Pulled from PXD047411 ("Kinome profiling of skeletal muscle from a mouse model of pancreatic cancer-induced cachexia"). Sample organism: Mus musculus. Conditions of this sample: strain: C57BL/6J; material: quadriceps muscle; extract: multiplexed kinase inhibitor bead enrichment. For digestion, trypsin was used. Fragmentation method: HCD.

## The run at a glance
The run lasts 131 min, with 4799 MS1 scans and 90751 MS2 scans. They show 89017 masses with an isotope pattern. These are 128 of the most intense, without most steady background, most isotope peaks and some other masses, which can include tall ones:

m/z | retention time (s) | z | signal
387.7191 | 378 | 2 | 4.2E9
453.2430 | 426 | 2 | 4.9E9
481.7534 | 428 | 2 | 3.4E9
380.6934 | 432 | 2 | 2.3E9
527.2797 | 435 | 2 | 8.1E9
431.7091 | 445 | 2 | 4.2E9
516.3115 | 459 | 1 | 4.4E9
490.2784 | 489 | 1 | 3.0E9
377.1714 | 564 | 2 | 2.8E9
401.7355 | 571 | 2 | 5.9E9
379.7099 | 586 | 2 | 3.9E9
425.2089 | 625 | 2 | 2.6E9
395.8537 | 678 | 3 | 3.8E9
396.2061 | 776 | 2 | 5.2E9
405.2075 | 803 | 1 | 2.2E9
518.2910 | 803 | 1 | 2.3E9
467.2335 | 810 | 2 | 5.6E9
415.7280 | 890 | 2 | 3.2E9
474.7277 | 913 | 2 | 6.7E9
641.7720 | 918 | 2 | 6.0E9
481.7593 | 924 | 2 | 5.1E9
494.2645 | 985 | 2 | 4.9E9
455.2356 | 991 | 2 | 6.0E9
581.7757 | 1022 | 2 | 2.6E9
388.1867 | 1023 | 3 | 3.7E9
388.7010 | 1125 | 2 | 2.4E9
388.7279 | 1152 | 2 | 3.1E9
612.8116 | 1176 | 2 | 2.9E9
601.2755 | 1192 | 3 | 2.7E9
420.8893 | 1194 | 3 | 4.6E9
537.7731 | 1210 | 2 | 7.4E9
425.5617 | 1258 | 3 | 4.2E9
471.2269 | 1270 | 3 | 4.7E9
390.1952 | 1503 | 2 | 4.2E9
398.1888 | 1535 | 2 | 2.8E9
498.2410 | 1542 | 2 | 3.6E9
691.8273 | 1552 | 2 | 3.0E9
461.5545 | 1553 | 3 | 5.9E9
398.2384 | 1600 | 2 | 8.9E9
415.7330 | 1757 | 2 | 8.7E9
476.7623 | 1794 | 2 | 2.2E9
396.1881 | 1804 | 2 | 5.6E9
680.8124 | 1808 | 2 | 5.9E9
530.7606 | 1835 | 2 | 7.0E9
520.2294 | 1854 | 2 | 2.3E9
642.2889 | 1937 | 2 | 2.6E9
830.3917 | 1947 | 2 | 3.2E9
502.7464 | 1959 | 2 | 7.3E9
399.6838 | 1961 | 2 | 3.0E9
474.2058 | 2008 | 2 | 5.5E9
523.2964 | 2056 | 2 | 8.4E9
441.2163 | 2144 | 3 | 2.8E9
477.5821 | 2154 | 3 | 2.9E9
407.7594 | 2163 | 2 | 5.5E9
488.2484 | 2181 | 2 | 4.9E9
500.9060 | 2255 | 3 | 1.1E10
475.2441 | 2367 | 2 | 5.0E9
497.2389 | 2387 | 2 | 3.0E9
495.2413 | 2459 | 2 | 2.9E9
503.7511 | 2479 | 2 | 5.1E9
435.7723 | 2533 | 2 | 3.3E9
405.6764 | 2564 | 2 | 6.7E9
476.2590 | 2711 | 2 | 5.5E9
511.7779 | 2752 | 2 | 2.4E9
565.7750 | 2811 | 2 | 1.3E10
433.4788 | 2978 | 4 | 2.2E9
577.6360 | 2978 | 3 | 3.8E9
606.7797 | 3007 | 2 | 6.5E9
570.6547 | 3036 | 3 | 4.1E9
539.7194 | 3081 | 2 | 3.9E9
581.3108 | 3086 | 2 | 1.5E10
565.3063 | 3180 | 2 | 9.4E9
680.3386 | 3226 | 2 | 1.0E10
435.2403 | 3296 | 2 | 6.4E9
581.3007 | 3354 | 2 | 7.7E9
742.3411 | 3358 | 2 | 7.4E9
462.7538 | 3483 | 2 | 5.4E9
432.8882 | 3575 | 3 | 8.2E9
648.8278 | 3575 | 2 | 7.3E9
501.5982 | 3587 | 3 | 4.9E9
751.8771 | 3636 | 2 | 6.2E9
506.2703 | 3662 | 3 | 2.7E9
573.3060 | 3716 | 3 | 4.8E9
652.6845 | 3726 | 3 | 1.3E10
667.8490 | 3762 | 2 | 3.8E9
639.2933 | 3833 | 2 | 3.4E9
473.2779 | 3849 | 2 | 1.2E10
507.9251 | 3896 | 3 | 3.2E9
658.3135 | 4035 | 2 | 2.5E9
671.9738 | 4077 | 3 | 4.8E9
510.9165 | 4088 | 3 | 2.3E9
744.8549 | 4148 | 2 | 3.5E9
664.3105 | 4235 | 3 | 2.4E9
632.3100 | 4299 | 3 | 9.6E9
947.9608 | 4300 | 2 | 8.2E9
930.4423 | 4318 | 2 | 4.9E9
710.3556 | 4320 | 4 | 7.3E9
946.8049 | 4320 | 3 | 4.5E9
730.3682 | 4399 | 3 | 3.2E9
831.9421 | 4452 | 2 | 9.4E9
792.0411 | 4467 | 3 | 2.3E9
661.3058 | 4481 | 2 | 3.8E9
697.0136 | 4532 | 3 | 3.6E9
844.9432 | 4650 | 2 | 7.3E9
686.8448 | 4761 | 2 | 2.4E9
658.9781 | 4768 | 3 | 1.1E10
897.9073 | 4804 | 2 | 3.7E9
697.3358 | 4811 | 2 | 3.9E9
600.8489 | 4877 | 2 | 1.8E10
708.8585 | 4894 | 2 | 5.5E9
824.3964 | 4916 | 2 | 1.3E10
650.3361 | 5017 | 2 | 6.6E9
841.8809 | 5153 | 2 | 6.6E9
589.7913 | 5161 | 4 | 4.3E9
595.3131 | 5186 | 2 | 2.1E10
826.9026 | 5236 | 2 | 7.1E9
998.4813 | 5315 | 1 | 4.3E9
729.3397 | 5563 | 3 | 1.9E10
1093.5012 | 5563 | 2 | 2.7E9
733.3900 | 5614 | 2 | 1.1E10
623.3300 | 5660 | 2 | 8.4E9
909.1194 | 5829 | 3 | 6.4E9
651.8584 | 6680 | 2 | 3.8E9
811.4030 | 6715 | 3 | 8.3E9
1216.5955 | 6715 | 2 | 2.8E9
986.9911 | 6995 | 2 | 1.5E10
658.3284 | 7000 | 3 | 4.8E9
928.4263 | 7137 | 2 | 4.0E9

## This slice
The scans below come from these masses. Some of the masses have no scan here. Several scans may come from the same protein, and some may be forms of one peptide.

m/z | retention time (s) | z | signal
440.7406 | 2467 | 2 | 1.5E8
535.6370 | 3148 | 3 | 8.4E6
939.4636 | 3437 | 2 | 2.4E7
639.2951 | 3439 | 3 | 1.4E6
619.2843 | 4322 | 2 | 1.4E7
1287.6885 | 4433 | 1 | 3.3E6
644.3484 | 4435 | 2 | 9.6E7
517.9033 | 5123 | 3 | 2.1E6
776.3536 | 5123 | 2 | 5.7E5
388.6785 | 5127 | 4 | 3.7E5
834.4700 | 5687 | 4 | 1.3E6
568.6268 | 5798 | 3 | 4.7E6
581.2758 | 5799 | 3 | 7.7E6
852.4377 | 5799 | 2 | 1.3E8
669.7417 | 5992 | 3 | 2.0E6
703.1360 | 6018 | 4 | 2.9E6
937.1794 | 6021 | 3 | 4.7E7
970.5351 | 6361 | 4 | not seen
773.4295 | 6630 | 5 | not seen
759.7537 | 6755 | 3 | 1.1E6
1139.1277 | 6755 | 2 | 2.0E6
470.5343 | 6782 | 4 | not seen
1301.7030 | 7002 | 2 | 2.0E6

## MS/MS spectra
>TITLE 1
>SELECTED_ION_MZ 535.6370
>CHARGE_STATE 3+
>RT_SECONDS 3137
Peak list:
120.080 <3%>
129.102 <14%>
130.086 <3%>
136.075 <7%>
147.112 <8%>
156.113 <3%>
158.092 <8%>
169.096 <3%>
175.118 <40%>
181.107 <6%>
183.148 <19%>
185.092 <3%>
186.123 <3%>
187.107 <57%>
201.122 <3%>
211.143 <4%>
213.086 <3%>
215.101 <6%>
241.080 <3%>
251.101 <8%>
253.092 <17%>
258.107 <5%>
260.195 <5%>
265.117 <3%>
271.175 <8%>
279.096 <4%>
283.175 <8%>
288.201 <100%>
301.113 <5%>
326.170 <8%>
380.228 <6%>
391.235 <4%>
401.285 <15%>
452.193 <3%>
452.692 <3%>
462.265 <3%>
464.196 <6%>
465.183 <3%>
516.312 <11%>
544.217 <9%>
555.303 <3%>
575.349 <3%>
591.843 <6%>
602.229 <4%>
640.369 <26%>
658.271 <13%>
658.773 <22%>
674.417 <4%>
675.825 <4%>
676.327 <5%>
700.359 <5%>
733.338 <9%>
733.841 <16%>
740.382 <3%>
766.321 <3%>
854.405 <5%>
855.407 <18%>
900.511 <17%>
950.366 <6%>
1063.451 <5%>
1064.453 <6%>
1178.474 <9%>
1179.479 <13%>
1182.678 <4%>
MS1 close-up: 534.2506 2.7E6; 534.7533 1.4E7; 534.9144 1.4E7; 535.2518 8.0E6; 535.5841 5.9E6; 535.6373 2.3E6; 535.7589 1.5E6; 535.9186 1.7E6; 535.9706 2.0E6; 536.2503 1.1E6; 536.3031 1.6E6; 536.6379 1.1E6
Annotated peaks:
* 175.12 = y1 +R
* 462.27 = y4 +SVT
* 575.35 = y5 +I
* 674.42 = y6 +V
* 900.51 = y8 +PE
* 1182.68 = y11 +PGK
* 591.84 = y11^2
* 640.37 = y12^2 +P
* 211.14 = b2 +PI
* 326.17 = b3 +D
* 158.09 = y1-17
* 183.15 = a2
* 283.18 = PGK internal
* 380.23 = PPGK internal
Rank 1: PIDPPGKPEVISVTR
Estimated confidence: very high
Other possibilities: none in contention
Protein: Titin (Ttn, A2ASS6)

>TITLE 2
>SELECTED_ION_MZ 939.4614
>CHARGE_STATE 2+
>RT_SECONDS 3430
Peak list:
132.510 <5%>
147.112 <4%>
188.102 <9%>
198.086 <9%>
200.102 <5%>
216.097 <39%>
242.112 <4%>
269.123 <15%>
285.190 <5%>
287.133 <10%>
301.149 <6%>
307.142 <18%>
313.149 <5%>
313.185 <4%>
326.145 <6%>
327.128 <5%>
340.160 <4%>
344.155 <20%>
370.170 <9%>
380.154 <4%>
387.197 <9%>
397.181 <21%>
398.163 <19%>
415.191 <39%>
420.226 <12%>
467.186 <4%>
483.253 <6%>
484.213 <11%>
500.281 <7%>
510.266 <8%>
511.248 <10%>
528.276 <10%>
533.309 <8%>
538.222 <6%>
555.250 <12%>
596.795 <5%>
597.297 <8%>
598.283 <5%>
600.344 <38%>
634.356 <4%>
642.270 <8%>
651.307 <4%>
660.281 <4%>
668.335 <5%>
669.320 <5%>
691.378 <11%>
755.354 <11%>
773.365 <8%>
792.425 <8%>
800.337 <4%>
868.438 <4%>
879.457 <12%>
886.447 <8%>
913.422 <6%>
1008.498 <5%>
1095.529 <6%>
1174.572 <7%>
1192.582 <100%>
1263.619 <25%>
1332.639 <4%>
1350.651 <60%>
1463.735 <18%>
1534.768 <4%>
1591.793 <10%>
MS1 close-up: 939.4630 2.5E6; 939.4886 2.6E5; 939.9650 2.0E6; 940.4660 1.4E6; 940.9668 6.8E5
Annotated peaks:
* 147.11 = y1 +K
* 307.14 = y2 +C[+57.0215]
* 420.23 = y3 +I
* 533.31 = y4 +I
* 634.36 = y5 +T
* 691.38 = y6 +G
* 792.43 = y7 +T
* 879.46 = y8 +S
* 1008.50 = y9 +E
* 1095.53 = y10 +S
* 1192.58 = y11 +P
* 596.80 = y11^2
* 1263.62 = y12 +A
* 1350.65 = y13 +S
* 1463.74 = y14 +I
* 1534.77 = y15 +A
* 1591.79 = y16 +G
* 216.10 = b2 +NT
* 287.13 = b3 +A
* 344.16 = b4 +G
* 415.19 = b5 +A
* 528.28 = b6 +I
* 1174.57 = y11-18
* 1332.64 = y13-18
* 198.09 = b2-18
* 269.12 = b3-18
* 326.15 = b4-18
* 327.13 = b4-17
* 397.18 = b5-18
* 398.16 = b5-17
* 510.27 = b6-18
* 511.25 = b6-17
* 597.30 = b7-18
* 598.28 = b7-17
* 668.34 = b8-18
* 669.32 = b8-17
* 188.10 = a2
* 387.20 = a5
* 500.28 = a6
* 200.10 = AGA internal
* 301.15 = TAGA internal
* 313.19 = AGAI internal
Rank 1: NTAGAISAPSESTGTIIC[+57.0215]K
Estimated confidence: very high
Other possibilities: none in contention
Protein: Titin (Ttn, A2ASS6)

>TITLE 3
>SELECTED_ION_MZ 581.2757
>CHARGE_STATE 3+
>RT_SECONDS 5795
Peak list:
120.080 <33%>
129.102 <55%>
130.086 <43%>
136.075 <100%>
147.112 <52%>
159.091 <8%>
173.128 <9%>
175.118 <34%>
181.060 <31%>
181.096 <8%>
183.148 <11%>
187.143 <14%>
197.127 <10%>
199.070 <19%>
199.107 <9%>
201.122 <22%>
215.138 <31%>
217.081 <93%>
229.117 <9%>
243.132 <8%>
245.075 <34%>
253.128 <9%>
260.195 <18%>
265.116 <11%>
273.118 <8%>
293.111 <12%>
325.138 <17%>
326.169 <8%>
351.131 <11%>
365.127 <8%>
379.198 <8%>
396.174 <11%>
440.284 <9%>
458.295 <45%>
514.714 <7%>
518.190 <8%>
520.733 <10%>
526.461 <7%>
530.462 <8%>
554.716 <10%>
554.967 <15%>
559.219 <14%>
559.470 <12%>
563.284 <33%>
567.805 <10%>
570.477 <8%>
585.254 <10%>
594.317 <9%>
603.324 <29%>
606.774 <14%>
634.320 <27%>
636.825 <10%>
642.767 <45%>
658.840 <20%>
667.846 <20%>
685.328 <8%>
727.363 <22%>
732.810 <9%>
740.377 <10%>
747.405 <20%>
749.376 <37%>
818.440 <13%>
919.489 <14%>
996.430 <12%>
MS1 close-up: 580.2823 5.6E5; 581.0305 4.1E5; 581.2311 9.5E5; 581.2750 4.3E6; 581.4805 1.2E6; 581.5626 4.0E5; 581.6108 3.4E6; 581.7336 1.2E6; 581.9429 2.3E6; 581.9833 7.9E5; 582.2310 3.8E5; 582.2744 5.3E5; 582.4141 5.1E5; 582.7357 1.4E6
Annotated peaks:
* 147.11 = y1 +K
* 260.20 = y2 +I
* 458.30 = y4 +PT
* 567.81 = y10^2
* 603.32 = y11^2 +A
* 667.85 = y12^2 +E
* 749.38 = y13^2 +Y
* 245.08 = b2 +DE
* 129.10 = y1-18
* 130.09 = y1-17
* 440.28 = y4-18
* 594.32 = y11-18^2
* 658.84 = y12-18^2
* 740.38 = y13-18^2
* 217.08 = a2
* 181.10 = PT-18 internal
* 187.14 = TI-28 internal
* 197.13 = TI-18 internal
* 199.11 = PT internal
* 215.14 = TI internal
* 265.12 = EY-28 internal
* 293.11 = EY internal
* 136.08 = imm. Y
Rank 1: DEYEAPTIVLDPTIK + a calcium ion in place of two protons (+37.947 Da) (site open)
Estimated confidence: high
Other possibilities: none in contention
Protein: Titin (Ttn, A2ASS6)

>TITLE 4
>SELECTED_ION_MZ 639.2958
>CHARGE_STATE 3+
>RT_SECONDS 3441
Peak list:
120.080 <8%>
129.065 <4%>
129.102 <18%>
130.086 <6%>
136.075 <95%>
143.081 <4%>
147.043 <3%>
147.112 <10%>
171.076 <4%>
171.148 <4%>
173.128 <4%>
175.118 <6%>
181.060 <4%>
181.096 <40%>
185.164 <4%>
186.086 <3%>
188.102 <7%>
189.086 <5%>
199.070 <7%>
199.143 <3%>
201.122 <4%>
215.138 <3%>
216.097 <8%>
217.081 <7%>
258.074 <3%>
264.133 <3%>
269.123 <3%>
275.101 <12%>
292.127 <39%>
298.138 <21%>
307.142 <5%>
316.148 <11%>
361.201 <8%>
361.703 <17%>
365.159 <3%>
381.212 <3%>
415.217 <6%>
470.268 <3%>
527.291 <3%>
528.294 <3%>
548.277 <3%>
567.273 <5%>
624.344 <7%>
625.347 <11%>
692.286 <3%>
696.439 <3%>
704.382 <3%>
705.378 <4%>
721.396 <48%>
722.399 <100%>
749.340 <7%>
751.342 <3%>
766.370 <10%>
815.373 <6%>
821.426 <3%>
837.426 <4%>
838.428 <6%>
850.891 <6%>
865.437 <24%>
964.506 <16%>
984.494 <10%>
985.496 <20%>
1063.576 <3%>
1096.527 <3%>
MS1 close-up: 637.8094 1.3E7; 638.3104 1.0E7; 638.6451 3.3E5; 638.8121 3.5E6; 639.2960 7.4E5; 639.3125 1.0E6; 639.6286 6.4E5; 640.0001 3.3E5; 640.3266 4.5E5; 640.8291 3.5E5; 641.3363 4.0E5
Annotated peaks:
* 147.11 = y1 +K
* 307.14 = y2 +C[+57.0215]
* 751.34 = y14^2
* 815.37 = y16^2 +GA
* 850.89 = y17^2 +A
* 216.10 = b2 +NT
* 129.10 = y1-18
* 130.09 = y1-17
* 199.07 = b2-17
* 269.12 = b3-18
* 766.37 = b9-17
* 188.10 = a2
Rank 1: NTAGAISAPSESTGTIIC[+57.0215]K with a potassium ion in place of a proton (+37.956 Da); the site is not settled
Estimated confidence: very low
Other possibilities: none in contention
Protein: Titin (Ttn, A2ASS6), if the peptide is right

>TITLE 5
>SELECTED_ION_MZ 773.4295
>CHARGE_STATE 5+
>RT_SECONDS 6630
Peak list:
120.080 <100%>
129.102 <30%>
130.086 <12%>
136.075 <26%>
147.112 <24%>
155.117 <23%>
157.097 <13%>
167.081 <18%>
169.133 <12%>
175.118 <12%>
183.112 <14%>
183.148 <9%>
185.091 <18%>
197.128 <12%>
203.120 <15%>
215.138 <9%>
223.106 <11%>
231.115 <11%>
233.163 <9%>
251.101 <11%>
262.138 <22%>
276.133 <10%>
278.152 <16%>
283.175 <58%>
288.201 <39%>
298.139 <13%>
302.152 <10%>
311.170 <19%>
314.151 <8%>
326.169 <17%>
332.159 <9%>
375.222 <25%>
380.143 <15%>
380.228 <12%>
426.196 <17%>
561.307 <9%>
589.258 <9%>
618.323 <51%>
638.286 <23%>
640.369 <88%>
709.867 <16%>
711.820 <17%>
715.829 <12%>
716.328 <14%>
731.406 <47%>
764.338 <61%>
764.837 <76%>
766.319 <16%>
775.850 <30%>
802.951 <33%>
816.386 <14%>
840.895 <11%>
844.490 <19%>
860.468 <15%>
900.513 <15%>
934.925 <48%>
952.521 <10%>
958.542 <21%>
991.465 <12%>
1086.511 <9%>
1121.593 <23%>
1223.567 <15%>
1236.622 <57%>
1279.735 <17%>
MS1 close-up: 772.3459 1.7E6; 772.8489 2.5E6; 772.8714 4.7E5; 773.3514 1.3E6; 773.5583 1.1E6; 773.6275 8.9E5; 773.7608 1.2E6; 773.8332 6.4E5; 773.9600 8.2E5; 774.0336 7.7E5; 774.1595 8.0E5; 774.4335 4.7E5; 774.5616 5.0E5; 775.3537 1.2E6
Compared with scan 1, the neutral mass is about 2258.22 Da heavier. Recurring here: scan 1's y1, y8 and y12^2.
Annotated peaks:
* 175.12 = y1 +R
* 900.51 = y8
* 1279.74 = y12
* 640.37 = y12^2
* 802.95 = y15^2 +PID
* 860.47 = y16^2 +D
* 952.52 = y18^2 +AL
* 231.12 = b2 +VM
* 302.15 = b3 +A
* 203.12 = a2
Rank 1: VMAINLAGVGKPSLPSEPVVALDPIDPPGKPEVISVTR
Estimated confidence: low
Other possibilities: none in contention
Protein: Titin (Ttn, A2ASS6), if the peptide is right

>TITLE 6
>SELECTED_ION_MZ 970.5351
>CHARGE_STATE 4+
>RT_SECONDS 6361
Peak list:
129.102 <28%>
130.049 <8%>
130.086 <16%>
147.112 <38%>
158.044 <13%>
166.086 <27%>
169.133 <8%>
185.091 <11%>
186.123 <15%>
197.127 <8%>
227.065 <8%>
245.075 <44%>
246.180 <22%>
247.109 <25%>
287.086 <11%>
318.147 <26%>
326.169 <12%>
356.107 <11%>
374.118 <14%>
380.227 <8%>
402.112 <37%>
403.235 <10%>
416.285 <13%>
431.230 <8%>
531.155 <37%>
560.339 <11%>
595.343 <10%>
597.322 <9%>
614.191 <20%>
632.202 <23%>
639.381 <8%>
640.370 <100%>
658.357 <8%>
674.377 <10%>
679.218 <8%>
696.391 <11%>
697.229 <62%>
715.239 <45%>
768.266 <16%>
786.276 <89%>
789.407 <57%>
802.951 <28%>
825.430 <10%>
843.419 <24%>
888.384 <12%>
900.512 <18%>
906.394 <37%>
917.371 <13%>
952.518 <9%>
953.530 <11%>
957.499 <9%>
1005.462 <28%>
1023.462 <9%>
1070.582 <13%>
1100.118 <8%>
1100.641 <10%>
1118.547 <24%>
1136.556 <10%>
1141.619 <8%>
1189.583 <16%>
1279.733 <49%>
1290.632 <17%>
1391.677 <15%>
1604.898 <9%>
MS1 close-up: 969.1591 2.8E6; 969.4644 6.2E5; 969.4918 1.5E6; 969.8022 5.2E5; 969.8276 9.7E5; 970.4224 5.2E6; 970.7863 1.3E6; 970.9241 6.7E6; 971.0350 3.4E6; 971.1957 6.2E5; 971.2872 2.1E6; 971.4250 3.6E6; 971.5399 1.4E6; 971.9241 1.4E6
Annotated peaks:
* 900.51 = y8
* 1279.73 = y12
* 640.37 = y12^2
* 1604.90 = y15 +PID
* 802.95 = y15^2
* 952.52 = y18^2 +ALD
* 1100.12 = y21^2 +PVV
* 247.11 = b2 +VM[+15.9949]
* 318.15 = b3 +A
* 431.23 = b4 +I
* 658.36 = b6 +NL
* 403.24 = a4
* 326.17 = EPV internal
* 380.23 = PPGK internal
* 595.34 = PVVALD internal
Rank 1: VM[+15.9949]AINLAGVGKPSLPSEPVVALDPIDPPGKPEVISVTR
Estimated confidence: high
Other possibilities: none in contention
Protein: Titin (Ttn, A2ASS6)

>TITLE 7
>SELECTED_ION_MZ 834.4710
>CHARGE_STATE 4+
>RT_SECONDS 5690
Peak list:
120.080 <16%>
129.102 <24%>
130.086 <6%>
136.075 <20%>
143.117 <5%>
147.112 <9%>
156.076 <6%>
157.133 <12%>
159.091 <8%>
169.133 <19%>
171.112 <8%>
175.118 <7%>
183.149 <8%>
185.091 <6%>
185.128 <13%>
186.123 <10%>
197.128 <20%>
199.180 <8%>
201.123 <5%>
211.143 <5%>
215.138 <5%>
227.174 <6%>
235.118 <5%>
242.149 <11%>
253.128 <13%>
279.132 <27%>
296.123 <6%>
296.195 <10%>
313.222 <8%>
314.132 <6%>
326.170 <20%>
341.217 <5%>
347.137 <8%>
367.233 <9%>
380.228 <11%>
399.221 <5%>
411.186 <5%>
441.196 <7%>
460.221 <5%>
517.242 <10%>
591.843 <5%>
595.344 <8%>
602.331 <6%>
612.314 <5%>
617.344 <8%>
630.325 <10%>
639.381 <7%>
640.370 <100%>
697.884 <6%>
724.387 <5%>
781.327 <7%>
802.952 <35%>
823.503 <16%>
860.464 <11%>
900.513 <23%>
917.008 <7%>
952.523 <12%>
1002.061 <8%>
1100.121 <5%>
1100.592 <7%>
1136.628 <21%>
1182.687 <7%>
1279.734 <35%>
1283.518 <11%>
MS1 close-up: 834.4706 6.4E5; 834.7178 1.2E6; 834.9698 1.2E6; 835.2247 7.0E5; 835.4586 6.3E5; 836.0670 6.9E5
Against scan 1, this peptide measures about 1729.97 Da heavier. The peaks in common include that scan's y1, y8, y11, y11^2 and y12^2.
Annotated peaks:
* 175.12 = y1 +R
* 900.51 = y8
* 1182.69 = y11 +PGK
* 591.84 = y11^2
* 1279.73 = y12 +P
* 640.37 = y12^2
* 697.88 = y13^2 +D
* 802.95 = y15^2 +PI
* 860.46 = y16^2 +D
* 917.01 = y17^2 +L
* 952.52 = y18^2 +A
* 1002.06 = y19^2 +V
* 1100.12 = y21^2 +PV
* 185.13 = b2 +LA
* 242.15 = b3 +G
* 341.22 = b4 +V
* 823.50 = b9
* 1136.63 = b12 +PSE
* 617.34 = b13^2 +P
* 380.23 = b5-18
* 157.13 = a2
* 313.22 = a4
* 143.12 = VA-28 internal
* 169.13 = PV-28 internal
* 171.11 = VA internal
* 183.15 = LP-28 internal
* 185.09 = PS internal
* 186.12 = GK internal
* 197.13 = PV internal
* 201.12 = SL internal
* 211.14 = LP internal
* 296.12 = PSE-18 internal
* 296.20 = PVV internal
* 314.13 = PSE internal
* 326.17 = EPV internal
* 367.23 = PVVA internal
* 399.22 = VALD internal
* 411.19 = PSEP internal
* 441.20 = DPID internal
* 595.34 = PVVALD internal
Rank 1: LAGVGKPSLPSEPVVALDPIDPPGKPEVISVTR
Estimated confidence: very high
Other possibilities: none in contention
Protein: Titin (Ttn, A2ASS6)

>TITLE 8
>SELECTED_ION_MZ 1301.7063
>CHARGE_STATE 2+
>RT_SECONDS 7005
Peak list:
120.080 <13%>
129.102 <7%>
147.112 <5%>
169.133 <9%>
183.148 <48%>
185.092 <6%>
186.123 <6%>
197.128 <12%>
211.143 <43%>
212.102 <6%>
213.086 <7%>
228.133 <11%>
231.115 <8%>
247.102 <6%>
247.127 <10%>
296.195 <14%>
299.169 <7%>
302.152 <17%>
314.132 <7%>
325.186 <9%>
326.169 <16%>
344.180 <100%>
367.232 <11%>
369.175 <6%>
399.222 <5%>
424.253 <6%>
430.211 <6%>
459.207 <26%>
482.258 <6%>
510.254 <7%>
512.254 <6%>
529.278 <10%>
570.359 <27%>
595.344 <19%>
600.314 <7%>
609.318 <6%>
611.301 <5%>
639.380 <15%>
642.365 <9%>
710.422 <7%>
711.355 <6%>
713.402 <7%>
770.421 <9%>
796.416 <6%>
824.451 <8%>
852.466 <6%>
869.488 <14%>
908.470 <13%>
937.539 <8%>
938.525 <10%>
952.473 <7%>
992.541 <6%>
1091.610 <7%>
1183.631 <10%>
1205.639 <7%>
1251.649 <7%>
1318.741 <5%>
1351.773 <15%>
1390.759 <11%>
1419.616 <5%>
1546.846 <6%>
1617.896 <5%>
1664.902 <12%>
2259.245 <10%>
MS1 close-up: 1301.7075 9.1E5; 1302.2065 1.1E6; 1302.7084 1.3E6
Annotated peaks:
* 247.13 = y2 +ID
* 344.18 = y3 +P
* 459.21 = y4 +D
* 938.53 = y9
* 1251.65 = y12 +PSE
* 231.12 = b2 +VM
* 302.15 = b3 +A
* 529.28 = b5 +IN
* 642.37 = b6 +L
* 713.40 = b7 +A
* 770.42 = b8 +G
* 869.49 = b9 +V
* 1351.77 = b14
* 1664.90 = b17 +PSE
* 2259.25 = b23
* 326.17 = y3-18
* 512.25 = b5-17
* 852.47 = b9-17
* 228.13 = AGV internal
* 296.20 = PVV internal
* 299.17 = AIN internal
* 314.13 = PSE internal
* 367.23 = PVVA internal
* 399.22 = VALD internal
* 430.21 = MAIN internal
* 482.26 = PSLPS internal
* 510.25 = PSEPV internal
* 595.34 = PVVALD internal
* 609.32 = PSEPVV internal
* 611.30 = PSLPSE internal
Rank 1: VMAINLAGVGKPSLPSEPVVALDPID
Estimated confidence: high
Other possibilities: none in contention
Protein: Titin (Ttn, A2ASS6)

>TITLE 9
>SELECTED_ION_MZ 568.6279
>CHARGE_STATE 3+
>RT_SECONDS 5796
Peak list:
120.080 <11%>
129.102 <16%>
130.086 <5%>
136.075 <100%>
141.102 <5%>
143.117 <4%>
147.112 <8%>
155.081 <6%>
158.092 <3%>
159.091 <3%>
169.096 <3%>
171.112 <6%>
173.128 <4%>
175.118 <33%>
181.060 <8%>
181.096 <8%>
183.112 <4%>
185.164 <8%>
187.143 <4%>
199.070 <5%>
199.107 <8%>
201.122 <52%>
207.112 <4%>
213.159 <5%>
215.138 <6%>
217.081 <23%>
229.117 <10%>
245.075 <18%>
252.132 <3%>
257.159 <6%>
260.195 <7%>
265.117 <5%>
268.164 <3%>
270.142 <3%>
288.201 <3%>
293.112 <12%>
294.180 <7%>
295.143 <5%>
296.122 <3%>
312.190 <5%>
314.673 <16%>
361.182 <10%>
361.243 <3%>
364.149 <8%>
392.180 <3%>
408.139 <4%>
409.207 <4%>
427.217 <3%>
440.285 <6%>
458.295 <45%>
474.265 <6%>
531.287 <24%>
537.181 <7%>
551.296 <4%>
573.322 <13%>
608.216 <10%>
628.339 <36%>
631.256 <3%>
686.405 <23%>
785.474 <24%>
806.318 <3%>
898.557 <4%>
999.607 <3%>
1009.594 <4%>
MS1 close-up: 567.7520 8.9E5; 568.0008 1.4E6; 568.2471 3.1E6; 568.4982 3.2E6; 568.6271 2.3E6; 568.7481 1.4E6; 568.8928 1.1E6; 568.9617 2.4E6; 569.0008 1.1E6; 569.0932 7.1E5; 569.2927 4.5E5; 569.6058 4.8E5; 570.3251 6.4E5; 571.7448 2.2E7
Relative to scan 3, the neutral mass is about 37.94 Da lighter. The peaks in common include that scan's b2, y1, y2 and y4.
Annotated peaks:
* 147.11 = y1 +K
* 260.20 = y2 +I
* 361.24 = y3 +T
* 458.30 = y4 +P
* 573.32 = y5 +D
* 686.41 = y6 +L
* 785.47 = y7 +V
* 898.56 = y8 +I
* 999.61 = y9 +T
* 245.08 = b2 +DE
* 408.14 = b3 +Y
* 537.18 = b4 +E
* 608.22 = b5 +A
* 806.32 = b7 +PT
* 129.10 = y1-18
* 130.09 = y1-17
* 440.29 = y4-18
* 217.08 = a2
* 141.10 = AP-28 internal
* 169.10 = AP internal
* 171.11 = PT-28 internal
* 181.10 = PT-18 internal
* 185.16 = IV-28 internal
* 187.14 = TI-28 internal
* 199.11 = PT internal
* 201.12 = LD-28 internal
* 213.16 = IV internal
* 215.14 = TI internal
* 229.12 = LD internal
* 252.13 = APT-18 internal
* 265.12 = EY-28 internal
* 270.14 = APT internal
* 293.11 = EY internal
* 294.18 = PTI-18 internal
* 312.19 = PTI internal
* 364.15 = YEA internal
* 427.22 = LDPT internal
* 136.08 = imm. Y
Rank 1: DEYEAPTIVLDPTIK
Estimated confidence: very high
Other possibilities: none in contention
Protein: Titin (Ttn, A2ASS6)

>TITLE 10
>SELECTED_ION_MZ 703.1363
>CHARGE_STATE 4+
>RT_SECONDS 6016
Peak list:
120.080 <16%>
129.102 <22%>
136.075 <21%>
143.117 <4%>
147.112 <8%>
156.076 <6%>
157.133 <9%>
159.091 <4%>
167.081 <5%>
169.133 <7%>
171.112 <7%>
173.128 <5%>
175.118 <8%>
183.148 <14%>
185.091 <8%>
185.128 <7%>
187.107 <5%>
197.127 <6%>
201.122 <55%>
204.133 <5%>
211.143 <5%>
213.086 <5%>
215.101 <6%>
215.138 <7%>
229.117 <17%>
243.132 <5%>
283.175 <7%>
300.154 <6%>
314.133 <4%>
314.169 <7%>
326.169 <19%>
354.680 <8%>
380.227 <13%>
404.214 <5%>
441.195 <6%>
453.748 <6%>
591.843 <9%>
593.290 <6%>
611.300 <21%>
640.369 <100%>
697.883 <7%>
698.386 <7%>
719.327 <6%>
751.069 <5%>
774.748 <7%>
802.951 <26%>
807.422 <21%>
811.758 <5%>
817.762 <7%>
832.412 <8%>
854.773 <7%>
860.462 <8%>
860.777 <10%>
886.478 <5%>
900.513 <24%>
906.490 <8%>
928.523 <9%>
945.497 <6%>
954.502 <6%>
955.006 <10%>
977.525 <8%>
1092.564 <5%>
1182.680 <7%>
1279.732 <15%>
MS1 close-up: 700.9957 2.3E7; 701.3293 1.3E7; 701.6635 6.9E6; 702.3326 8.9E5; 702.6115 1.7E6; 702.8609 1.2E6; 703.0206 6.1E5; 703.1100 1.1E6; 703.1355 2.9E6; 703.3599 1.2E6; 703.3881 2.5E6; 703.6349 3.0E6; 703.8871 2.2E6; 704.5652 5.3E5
Against scan 7, this peptide measures about 525.34 Da lighter. Shared peaks include scan 7's y8, y11, y11^2, y12, y12^2, y13^2, y15^2 and y16^2. Shifted by that mass: that scan's b12 to 611.30 (b6 here).
Annotated peaks:
* 175.12 = y1 +R
* 900.51 = y8
* 1182.68 = y11 +PGK
* 591.84 = y11^2
* 1279.73 = y12 +P
* 640.37 = y12^2
* 697.88 = y13^2 +D
* 802.95 = y15^2 +PI
* 860.46 = y16^2 +D
* 185.09 = b2 +PS
* 611.30 = b6
* 807.42 = b8 +PV
* 906.49 = b9 +V
* 977.53 = b10 +A
* 167.08 = b2-18
* 593.29 = b6-18
* 283.18 = PGK internal
* 300.15 = ALD internal
* 314.13 = PSE internal
* 326.17 = EPV internal
* 380.23 = PPGK internal
* 441.20 = DPID internal
* 698.39 = y13^2+i
Rank 1: PSLPSEPVVALDPIDPPGKPEVISVTR
Estimated confidence: high
Other possibilities: none in contention
Protein: Titin (Ttn, A2ASS6)

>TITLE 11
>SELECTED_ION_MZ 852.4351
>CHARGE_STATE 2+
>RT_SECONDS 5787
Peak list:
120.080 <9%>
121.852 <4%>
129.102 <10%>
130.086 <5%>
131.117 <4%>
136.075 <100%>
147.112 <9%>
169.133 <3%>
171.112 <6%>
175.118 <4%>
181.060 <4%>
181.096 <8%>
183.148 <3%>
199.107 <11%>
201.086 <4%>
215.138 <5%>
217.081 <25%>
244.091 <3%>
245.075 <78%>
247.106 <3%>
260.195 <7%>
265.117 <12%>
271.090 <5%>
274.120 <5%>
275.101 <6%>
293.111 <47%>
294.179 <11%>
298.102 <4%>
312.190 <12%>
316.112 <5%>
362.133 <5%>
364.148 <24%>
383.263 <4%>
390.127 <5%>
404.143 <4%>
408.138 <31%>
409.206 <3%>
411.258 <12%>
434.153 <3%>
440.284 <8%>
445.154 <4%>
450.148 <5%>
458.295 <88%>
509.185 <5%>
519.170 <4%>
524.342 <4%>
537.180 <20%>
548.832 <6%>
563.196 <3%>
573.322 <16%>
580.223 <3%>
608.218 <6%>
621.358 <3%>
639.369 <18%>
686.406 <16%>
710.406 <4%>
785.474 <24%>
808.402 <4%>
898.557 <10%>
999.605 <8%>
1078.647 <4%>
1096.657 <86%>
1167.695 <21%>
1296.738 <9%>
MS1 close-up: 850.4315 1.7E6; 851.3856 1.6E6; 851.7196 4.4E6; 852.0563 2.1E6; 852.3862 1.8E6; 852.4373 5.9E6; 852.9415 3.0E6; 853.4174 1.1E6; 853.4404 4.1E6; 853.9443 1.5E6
The same neutral mass as scan 9, in a different charge state and at about the same time. Recurring here: that scan's y1, y2, y4, y5, y6, y7, y8 and y9.
Annotated peaks:
* 147.11 = y1 +K
* 260.20 = y2 +I
* 458.30 = y4 +PT
* 573.32 = y5 +D
* 686.41 = y6 +L
* 785.47 = y7 +V
* 898.56 = y8 +I
* 999.61 = y9 +T
* 1096.66 = y10 +P
* 548.83 = y10^2
* 1167.70 = y11 +A
* 1296.74 = y12 +E
* 245.08 = b2 +DE
* 408.14 = b3 +Y
* 537.18 = b4 +E
* 608.22 = b5 +A
* 129.10 = y1-18
* 130.09 = y1-17
* 440.28 = y4-18
* 1078.65 = y10-18
* 390.13 = b3-18
* 519.17 = b4-18
* 217.08 = a2
* 509.19 = a4
* 580.22 = a5
* 171.11 = PT-28 internal
* 181.10 = PT-18 internal
* 199.11 = PT internal
* 201.09 = EA internal
* 215.14 = TI internal
* 265.12 = EY-28 internal
* 275.10 = EY-18 internal
* 293.11 = EY internal
* 294.18 = PTI-18 internal
* 312.19 = PTI internal
* 364.15 = YEA internal
* 411.26 = PTIV internal
* 524.34 = PTIVL internal
* 639.37 = PTIVLD internal
* 136.08 = imm. Y
Rank 1: DEYEAPTIVLDPTIK
Estimated confidence: very high
Other possibilities: none in contention
Protein: Titin (Ttn, A2ASS6)

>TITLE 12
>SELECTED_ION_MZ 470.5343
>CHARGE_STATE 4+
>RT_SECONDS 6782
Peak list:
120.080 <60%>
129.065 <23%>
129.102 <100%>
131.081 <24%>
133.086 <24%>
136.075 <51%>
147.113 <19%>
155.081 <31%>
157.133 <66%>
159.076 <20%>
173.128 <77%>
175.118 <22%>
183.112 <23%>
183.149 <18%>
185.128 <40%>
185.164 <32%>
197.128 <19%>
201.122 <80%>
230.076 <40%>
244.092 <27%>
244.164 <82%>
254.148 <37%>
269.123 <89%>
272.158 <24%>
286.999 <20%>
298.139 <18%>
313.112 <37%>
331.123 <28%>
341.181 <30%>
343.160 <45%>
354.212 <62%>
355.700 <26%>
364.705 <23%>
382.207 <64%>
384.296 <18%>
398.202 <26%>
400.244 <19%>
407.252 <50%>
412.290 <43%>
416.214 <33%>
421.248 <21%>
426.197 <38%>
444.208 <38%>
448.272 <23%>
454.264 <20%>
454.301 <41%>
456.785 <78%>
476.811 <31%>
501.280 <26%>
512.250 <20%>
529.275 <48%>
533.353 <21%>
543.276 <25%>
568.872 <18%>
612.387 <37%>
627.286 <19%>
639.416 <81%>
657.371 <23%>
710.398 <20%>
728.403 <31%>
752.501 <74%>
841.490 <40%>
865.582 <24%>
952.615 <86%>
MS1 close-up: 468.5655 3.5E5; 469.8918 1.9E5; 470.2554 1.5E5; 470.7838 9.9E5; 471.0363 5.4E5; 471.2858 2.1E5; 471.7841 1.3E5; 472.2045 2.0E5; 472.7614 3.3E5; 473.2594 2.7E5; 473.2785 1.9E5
Annotated peaks:
* 147.11 = y1 +K
* 244.16 = y2 +P
* 454.30 = y4 +PL
* 639.42 = y6 +GK
* 752.50 = y7 +L
* 865.58 = y8 +I
* 952.62 = y9 +S
* 476.81 = y9^2
* 533.35 = y10^2 +I
* 568.87 = y11^2 +A
* 612.39 = y12^2 +S
* 129.07 = b2 +AG
* 244.09 = b3 +D
* 331.12 = b4 +S
* 444.21 = b5 +I
* 543.28 = b6 +V
* 129.10 = y1-18
* 313.11 = b4-18
* 426.20 = b5-18
* 416.21 = a5
* 254.15 = LSA-18 internal
* 272.16 = LSA internal
* 412.29 = ILGK internal
Rank 1: AGDSIVLSAISILGKPLPK
Estimated confidence: very high
Other possibilities: none in contention
Protein: Titin (Ttn, A2ASS6)

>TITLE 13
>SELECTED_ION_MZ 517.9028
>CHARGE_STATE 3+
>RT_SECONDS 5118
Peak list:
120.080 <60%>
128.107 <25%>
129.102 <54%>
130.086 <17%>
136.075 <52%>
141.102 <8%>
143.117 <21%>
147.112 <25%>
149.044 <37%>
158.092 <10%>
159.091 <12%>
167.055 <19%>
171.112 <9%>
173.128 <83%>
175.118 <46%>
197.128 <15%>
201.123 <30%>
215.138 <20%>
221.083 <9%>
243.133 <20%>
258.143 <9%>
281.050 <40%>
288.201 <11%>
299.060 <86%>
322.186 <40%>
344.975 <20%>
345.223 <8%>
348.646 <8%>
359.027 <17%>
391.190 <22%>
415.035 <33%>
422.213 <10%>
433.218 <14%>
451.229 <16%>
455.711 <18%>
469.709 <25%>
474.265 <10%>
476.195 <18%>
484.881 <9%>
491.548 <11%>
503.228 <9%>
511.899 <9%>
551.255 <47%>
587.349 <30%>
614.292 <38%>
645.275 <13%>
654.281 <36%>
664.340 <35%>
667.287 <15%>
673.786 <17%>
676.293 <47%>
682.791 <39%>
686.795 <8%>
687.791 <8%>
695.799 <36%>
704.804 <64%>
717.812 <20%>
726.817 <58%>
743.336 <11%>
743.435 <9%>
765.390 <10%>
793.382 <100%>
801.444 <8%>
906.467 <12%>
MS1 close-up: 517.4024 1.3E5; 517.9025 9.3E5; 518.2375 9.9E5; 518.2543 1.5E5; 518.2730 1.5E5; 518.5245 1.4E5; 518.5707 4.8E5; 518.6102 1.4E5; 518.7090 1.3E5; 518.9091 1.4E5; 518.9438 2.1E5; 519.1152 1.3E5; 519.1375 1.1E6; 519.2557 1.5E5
Annotated peaks:
* 175.12 = y1 +R
* 322.19 = y2 +F
* 451.23 = y3 +E
* 614.29 = y4 +Y
* 743.34 = y5 +E
* 676.29 = y11^2
* 726.82 = y12^2 +T
* 484.88 = y12^3
* 201.12 = b2 +VT
* 258.14 = b3 +G
* 158.09 = y1-17
* 433.22 = y3-18
* 667.29 = y11-18^2
* 717.81 = y12-18^2
* 173.13 = a2
* 511.90 = prec-18^3
* 120.08 = imm. F
* 136.08 = imm. Y
Rank 1: VTGLTEGLEYEFR with a calcium ion in place of two protons (+37.947 Da); the site is not settled
Estimated confidence: high
Other possibilities: none in contention
Protein: Titin (Ttn, A2ASS6)

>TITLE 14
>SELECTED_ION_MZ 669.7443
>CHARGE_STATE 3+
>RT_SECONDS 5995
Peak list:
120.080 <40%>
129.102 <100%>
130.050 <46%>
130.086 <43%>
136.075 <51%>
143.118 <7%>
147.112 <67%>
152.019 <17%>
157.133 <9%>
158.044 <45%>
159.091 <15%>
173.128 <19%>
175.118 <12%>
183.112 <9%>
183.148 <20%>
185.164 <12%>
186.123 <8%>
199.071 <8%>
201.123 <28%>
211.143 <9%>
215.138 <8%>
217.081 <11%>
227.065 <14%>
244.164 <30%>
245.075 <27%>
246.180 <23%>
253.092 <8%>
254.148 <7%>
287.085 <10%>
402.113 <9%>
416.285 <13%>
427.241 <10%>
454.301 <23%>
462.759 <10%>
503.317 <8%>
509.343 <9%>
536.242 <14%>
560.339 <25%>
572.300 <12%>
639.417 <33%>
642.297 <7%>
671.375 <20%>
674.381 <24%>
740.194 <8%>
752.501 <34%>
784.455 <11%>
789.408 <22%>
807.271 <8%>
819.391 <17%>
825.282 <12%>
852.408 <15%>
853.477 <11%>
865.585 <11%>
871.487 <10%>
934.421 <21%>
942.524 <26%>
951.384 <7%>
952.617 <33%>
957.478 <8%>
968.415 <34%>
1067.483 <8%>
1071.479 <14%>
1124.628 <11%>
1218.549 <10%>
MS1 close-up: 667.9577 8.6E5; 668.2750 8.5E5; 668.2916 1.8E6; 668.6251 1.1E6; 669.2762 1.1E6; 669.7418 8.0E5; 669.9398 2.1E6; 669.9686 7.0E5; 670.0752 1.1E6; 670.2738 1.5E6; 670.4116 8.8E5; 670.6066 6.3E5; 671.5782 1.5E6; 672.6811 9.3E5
Against scan 12, this peptide measures about 128.10 Da heavier. Shared peaks include scan 12's y1, y2, y4, y6, y7, y8 and y9. Shifted by that mass: that scan's b5 to 572.30 (b6 here), b6 to 671.38 (b7 here).
Annotated peaks:
* 147.11 = y1 +K
* 244.16 = y2 +P
* 454.30 = y4 +PL
* 639.42 = y6 +GK
* 752.50 = y7 +L
* 865.59 = y8 +I
* 952.62 = y9 +S
* 572.30 = b6
* 671.38 = b7 +V
* 784.46 = b8 +L
* 871.49 = b9 +S
* 942.52 = b10 +A
* 129.10 = y1-18
* 130.09 = y1-17
* 183.11 = b2-17
* 120.08 = b3-18^2
* 853.48 = b9-18
* 427.24 = b9-18^2
* 462.76 = b10-18^2
* 1124.63 = b12-18
Rank 1: KAGDSIVLSAISILGKPLPK
Estimated confidence: very high
Other possibilities: none in contention
Protein: Titin (Ttn, A2ASS6)

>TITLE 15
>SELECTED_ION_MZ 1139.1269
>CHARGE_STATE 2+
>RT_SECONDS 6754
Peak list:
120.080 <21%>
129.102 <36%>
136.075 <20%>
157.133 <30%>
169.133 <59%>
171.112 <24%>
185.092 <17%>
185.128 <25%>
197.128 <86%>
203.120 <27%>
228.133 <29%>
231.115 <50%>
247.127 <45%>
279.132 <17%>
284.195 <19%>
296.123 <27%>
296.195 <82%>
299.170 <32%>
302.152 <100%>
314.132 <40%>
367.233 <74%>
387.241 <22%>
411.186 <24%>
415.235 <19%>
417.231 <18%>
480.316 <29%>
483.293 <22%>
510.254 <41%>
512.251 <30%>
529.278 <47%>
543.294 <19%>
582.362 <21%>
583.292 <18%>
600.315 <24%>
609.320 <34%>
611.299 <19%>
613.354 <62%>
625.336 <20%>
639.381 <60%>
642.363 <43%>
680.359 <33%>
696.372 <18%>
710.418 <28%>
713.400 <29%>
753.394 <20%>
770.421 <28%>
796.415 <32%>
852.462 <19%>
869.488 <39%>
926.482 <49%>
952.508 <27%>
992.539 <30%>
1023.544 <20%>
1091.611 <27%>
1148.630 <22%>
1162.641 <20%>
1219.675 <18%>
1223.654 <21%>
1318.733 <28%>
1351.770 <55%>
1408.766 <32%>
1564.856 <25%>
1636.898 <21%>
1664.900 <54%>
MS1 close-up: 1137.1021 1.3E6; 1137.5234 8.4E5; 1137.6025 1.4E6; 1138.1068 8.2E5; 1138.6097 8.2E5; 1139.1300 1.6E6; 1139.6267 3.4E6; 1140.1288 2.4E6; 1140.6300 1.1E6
Relative to scan 8, this peptide measures about 325.16 Da lighter. The peaks in common include that scan's b5, b6, b7, b8, b9, b14, b17 and y2. Shifted by that mass: that scan's y9 to 613.35 (y6 here), y12 to 926.48 (y9 here).
Annotated peaks:
* 247.13 = y2 +LD
* 417.23 = y4 +VA
* 613.35 = y6 +PV
* 926.48 = y9 +PSE
* 1223.65 = y12 +PSL
* 1408.77 = y14 +GK
* 1564.86 = y16 +GV
* 231.12 = b2 +VM
* 302.15 = b3 +A
* 415.24 = b4 +I
* 529.28 = b5 +N
* 642.36 = b6 +L
* 713.40 = b7 +A
* 770.42 = b8 +G
* 869.49 = b9 +V
* 1351.77 = b14
* 1664.90 = b17 +PSE
* 512.25 = b5-17
* 625.34 = b6-17
* 696.37 = b7-17
* 753.39 = b8-17
* 852.46 = b9-17
* 203.12 = a2
* 387.24 = a4
* 1636.90 = a17
* 228.13 = AGV internal
* 284.20 = VAL internal
* 296.12 = PSE-18 internal
* 296.20 = PVV internal
* 299.17 = AIN internal
* 314.13 = PSE internal
* 367.23 = PVVA internal
* 411.19 = PSEP internal
* 480.32 = PVVAL internal
* 510.25 = PSEPV internal
* 609.32 = PSEPVV internal
* 611.30 = PSLPSE internal
Rank 1: VMAINLAGVGKPSLPSEPVVALD
Estimated confidence: very high
Other possibilities: none in contention
Protein: Titin (Ttn, A2ASS6)

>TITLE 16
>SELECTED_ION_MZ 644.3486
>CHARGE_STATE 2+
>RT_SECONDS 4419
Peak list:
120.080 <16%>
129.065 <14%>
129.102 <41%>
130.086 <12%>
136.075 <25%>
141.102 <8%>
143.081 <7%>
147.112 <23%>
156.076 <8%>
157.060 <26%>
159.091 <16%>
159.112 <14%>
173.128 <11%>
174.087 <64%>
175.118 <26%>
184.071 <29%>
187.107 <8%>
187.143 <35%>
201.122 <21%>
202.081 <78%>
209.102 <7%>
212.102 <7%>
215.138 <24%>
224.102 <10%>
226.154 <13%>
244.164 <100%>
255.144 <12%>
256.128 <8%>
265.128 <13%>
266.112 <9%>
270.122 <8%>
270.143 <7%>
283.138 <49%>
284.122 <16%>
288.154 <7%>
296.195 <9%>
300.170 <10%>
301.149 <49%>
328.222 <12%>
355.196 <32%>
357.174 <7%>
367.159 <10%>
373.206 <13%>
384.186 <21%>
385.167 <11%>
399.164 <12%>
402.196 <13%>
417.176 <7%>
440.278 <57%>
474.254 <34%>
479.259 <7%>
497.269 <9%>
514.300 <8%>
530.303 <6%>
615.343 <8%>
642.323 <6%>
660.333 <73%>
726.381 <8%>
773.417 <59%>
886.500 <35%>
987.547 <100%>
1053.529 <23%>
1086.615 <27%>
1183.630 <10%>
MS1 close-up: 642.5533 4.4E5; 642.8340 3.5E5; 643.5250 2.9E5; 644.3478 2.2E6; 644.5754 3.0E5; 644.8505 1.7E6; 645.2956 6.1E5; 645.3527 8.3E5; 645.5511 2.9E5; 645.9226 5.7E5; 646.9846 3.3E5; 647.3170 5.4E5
Annotated peaks:
* 147.11 = y1 +K
* 244.16 = y2 +P
* 373.21 = y3 +E
* 474.25 = y4 +T
* 660.33 = y5 +W
* 773.42 = y6 +I
* 886.50 = y7 +L
* 987.55 = y8 +T
* 1086.62 = y9 +V
* 202.08 = b2 +NS
* 301.15 = b3 +V
* 402.20 = b4 +T
* 129.10 = y1-18
* 130.09 = y1-17
* 226.15 = y2-18
* 355.20 = y3-18
* 642.32 = y5-18
* 184.07 = b2-18
* 283.14 = b3-18
* 284.12 = b3-17
* 384.19 = b4-18
* 385.17 = b4-17
* 497.27 = b5-18
* 174.09 = a2
* 159.11 = SV-28 internal
* 173.13 = VT-28 internal
* 187.11 = SV internal
* 187.14 = TL-28 internal
* 201.12 = VT internal
* 215.14 = TL internal
* 270.14 = SVT-18 internal
* 288.15 = SVT internal
* 300.17 = IW internal
* 328.22 = TLI internal
* 399.16 = WTE-18 internal
* 417.18 = WTE internal
* 514.30 = TLIW internal
* 159.09 = imm. W
Rank 1: NSVTLIWTEPK
Estimated confidence: very high
Other possibilities: none in contention
Protein: Titin (Ttn, A2ASS6)

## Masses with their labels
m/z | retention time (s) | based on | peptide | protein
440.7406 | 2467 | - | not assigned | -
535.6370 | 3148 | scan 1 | PIDPPGKPEVISVTR | Ttn
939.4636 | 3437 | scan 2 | NTAGAISAPSESTGTIIC[+57.0215]K | Ttn
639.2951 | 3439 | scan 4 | NTAGAISAPSESTGTIIC[+57.0215]K + a potassium ion in place of a proton (+37.956 Da) (site open) (only a guess) | Ttn, if the peptide is right
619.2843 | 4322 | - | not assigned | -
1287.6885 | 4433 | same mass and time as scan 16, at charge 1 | NSVTLIWTEPK | Ttn
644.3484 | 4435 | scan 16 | NSVTLIWTEPK | Ttn
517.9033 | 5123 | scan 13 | VTGLTEGLEYEFR, carrying a calcium ion in place of two protons (+37.947 Da) at an undetermined site | Ttn
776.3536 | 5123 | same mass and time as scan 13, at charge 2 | VTGLTEGLEYEFR with a calcium ion in place of two protons (+37.947 Da) (unlocalised) | Ttn
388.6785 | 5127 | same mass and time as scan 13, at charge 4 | VTGLTEGLEYEFR plus a calcium ion in place of two protons (+37.947 Da), site not determined | Ttn
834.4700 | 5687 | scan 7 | LAGVGKPSLPSEPVVALDPIDPPGKPEVISVTR | Ttn
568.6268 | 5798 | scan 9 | DEYEAPTIVLDPTIK | Ttn
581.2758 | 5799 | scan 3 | DEYEAPTIVLDPTIK + a calcium ion in place of two protons (+37.947 Da) (site open) | Ttn
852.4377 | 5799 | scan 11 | DEYEAPTIVLDPTIK | Ttn
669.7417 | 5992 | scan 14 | KAGDSIVLSAISILGKPLPK | Ttn
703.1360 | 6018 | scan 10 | PSLPSEPVVALDPIDPPGKPEVISVTR | Ttn
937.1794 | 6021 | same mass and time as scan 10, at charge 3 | PSLPSEPVVALDPIDPPGKPEVISVTR | Ttn
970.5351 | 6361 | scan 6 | VM[+15.9949]AINLAGVGKPSLPSEPVVALDPIDPPGKPEVISVTR | Ttn
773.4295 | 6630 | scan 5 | VMAINLAGVGKPSLPSEPVVALDPIDPPGKPEVISVTR (uncertain) | Ttn, if the peptide is right
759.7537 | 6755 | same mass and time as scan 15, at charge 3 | VMAINLAGVGKPSLPSEPVVALD | Ttn
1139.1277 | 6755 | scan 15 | VMAINLAGVGKPSLPSEPVVALD | Ttn
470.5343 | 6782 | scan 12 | AGDSIVLSAISILGKPLPK | Ttn
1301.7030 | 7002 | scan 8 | VMAINLAGVGKPSLPSEPVVALDPID | Ttn

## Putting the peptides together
- Scans 1, 2, 3, 6, 7, 8, 9, 10, 11, 12, 13, 14, 15 and 16: 12 peptides of Titin (Ttn, A2ASS6). These scans cover residues 22026-22087, 22141-22174 and 22180-22199 of its 35213 residues. Scans 4 and 5 may belong here too.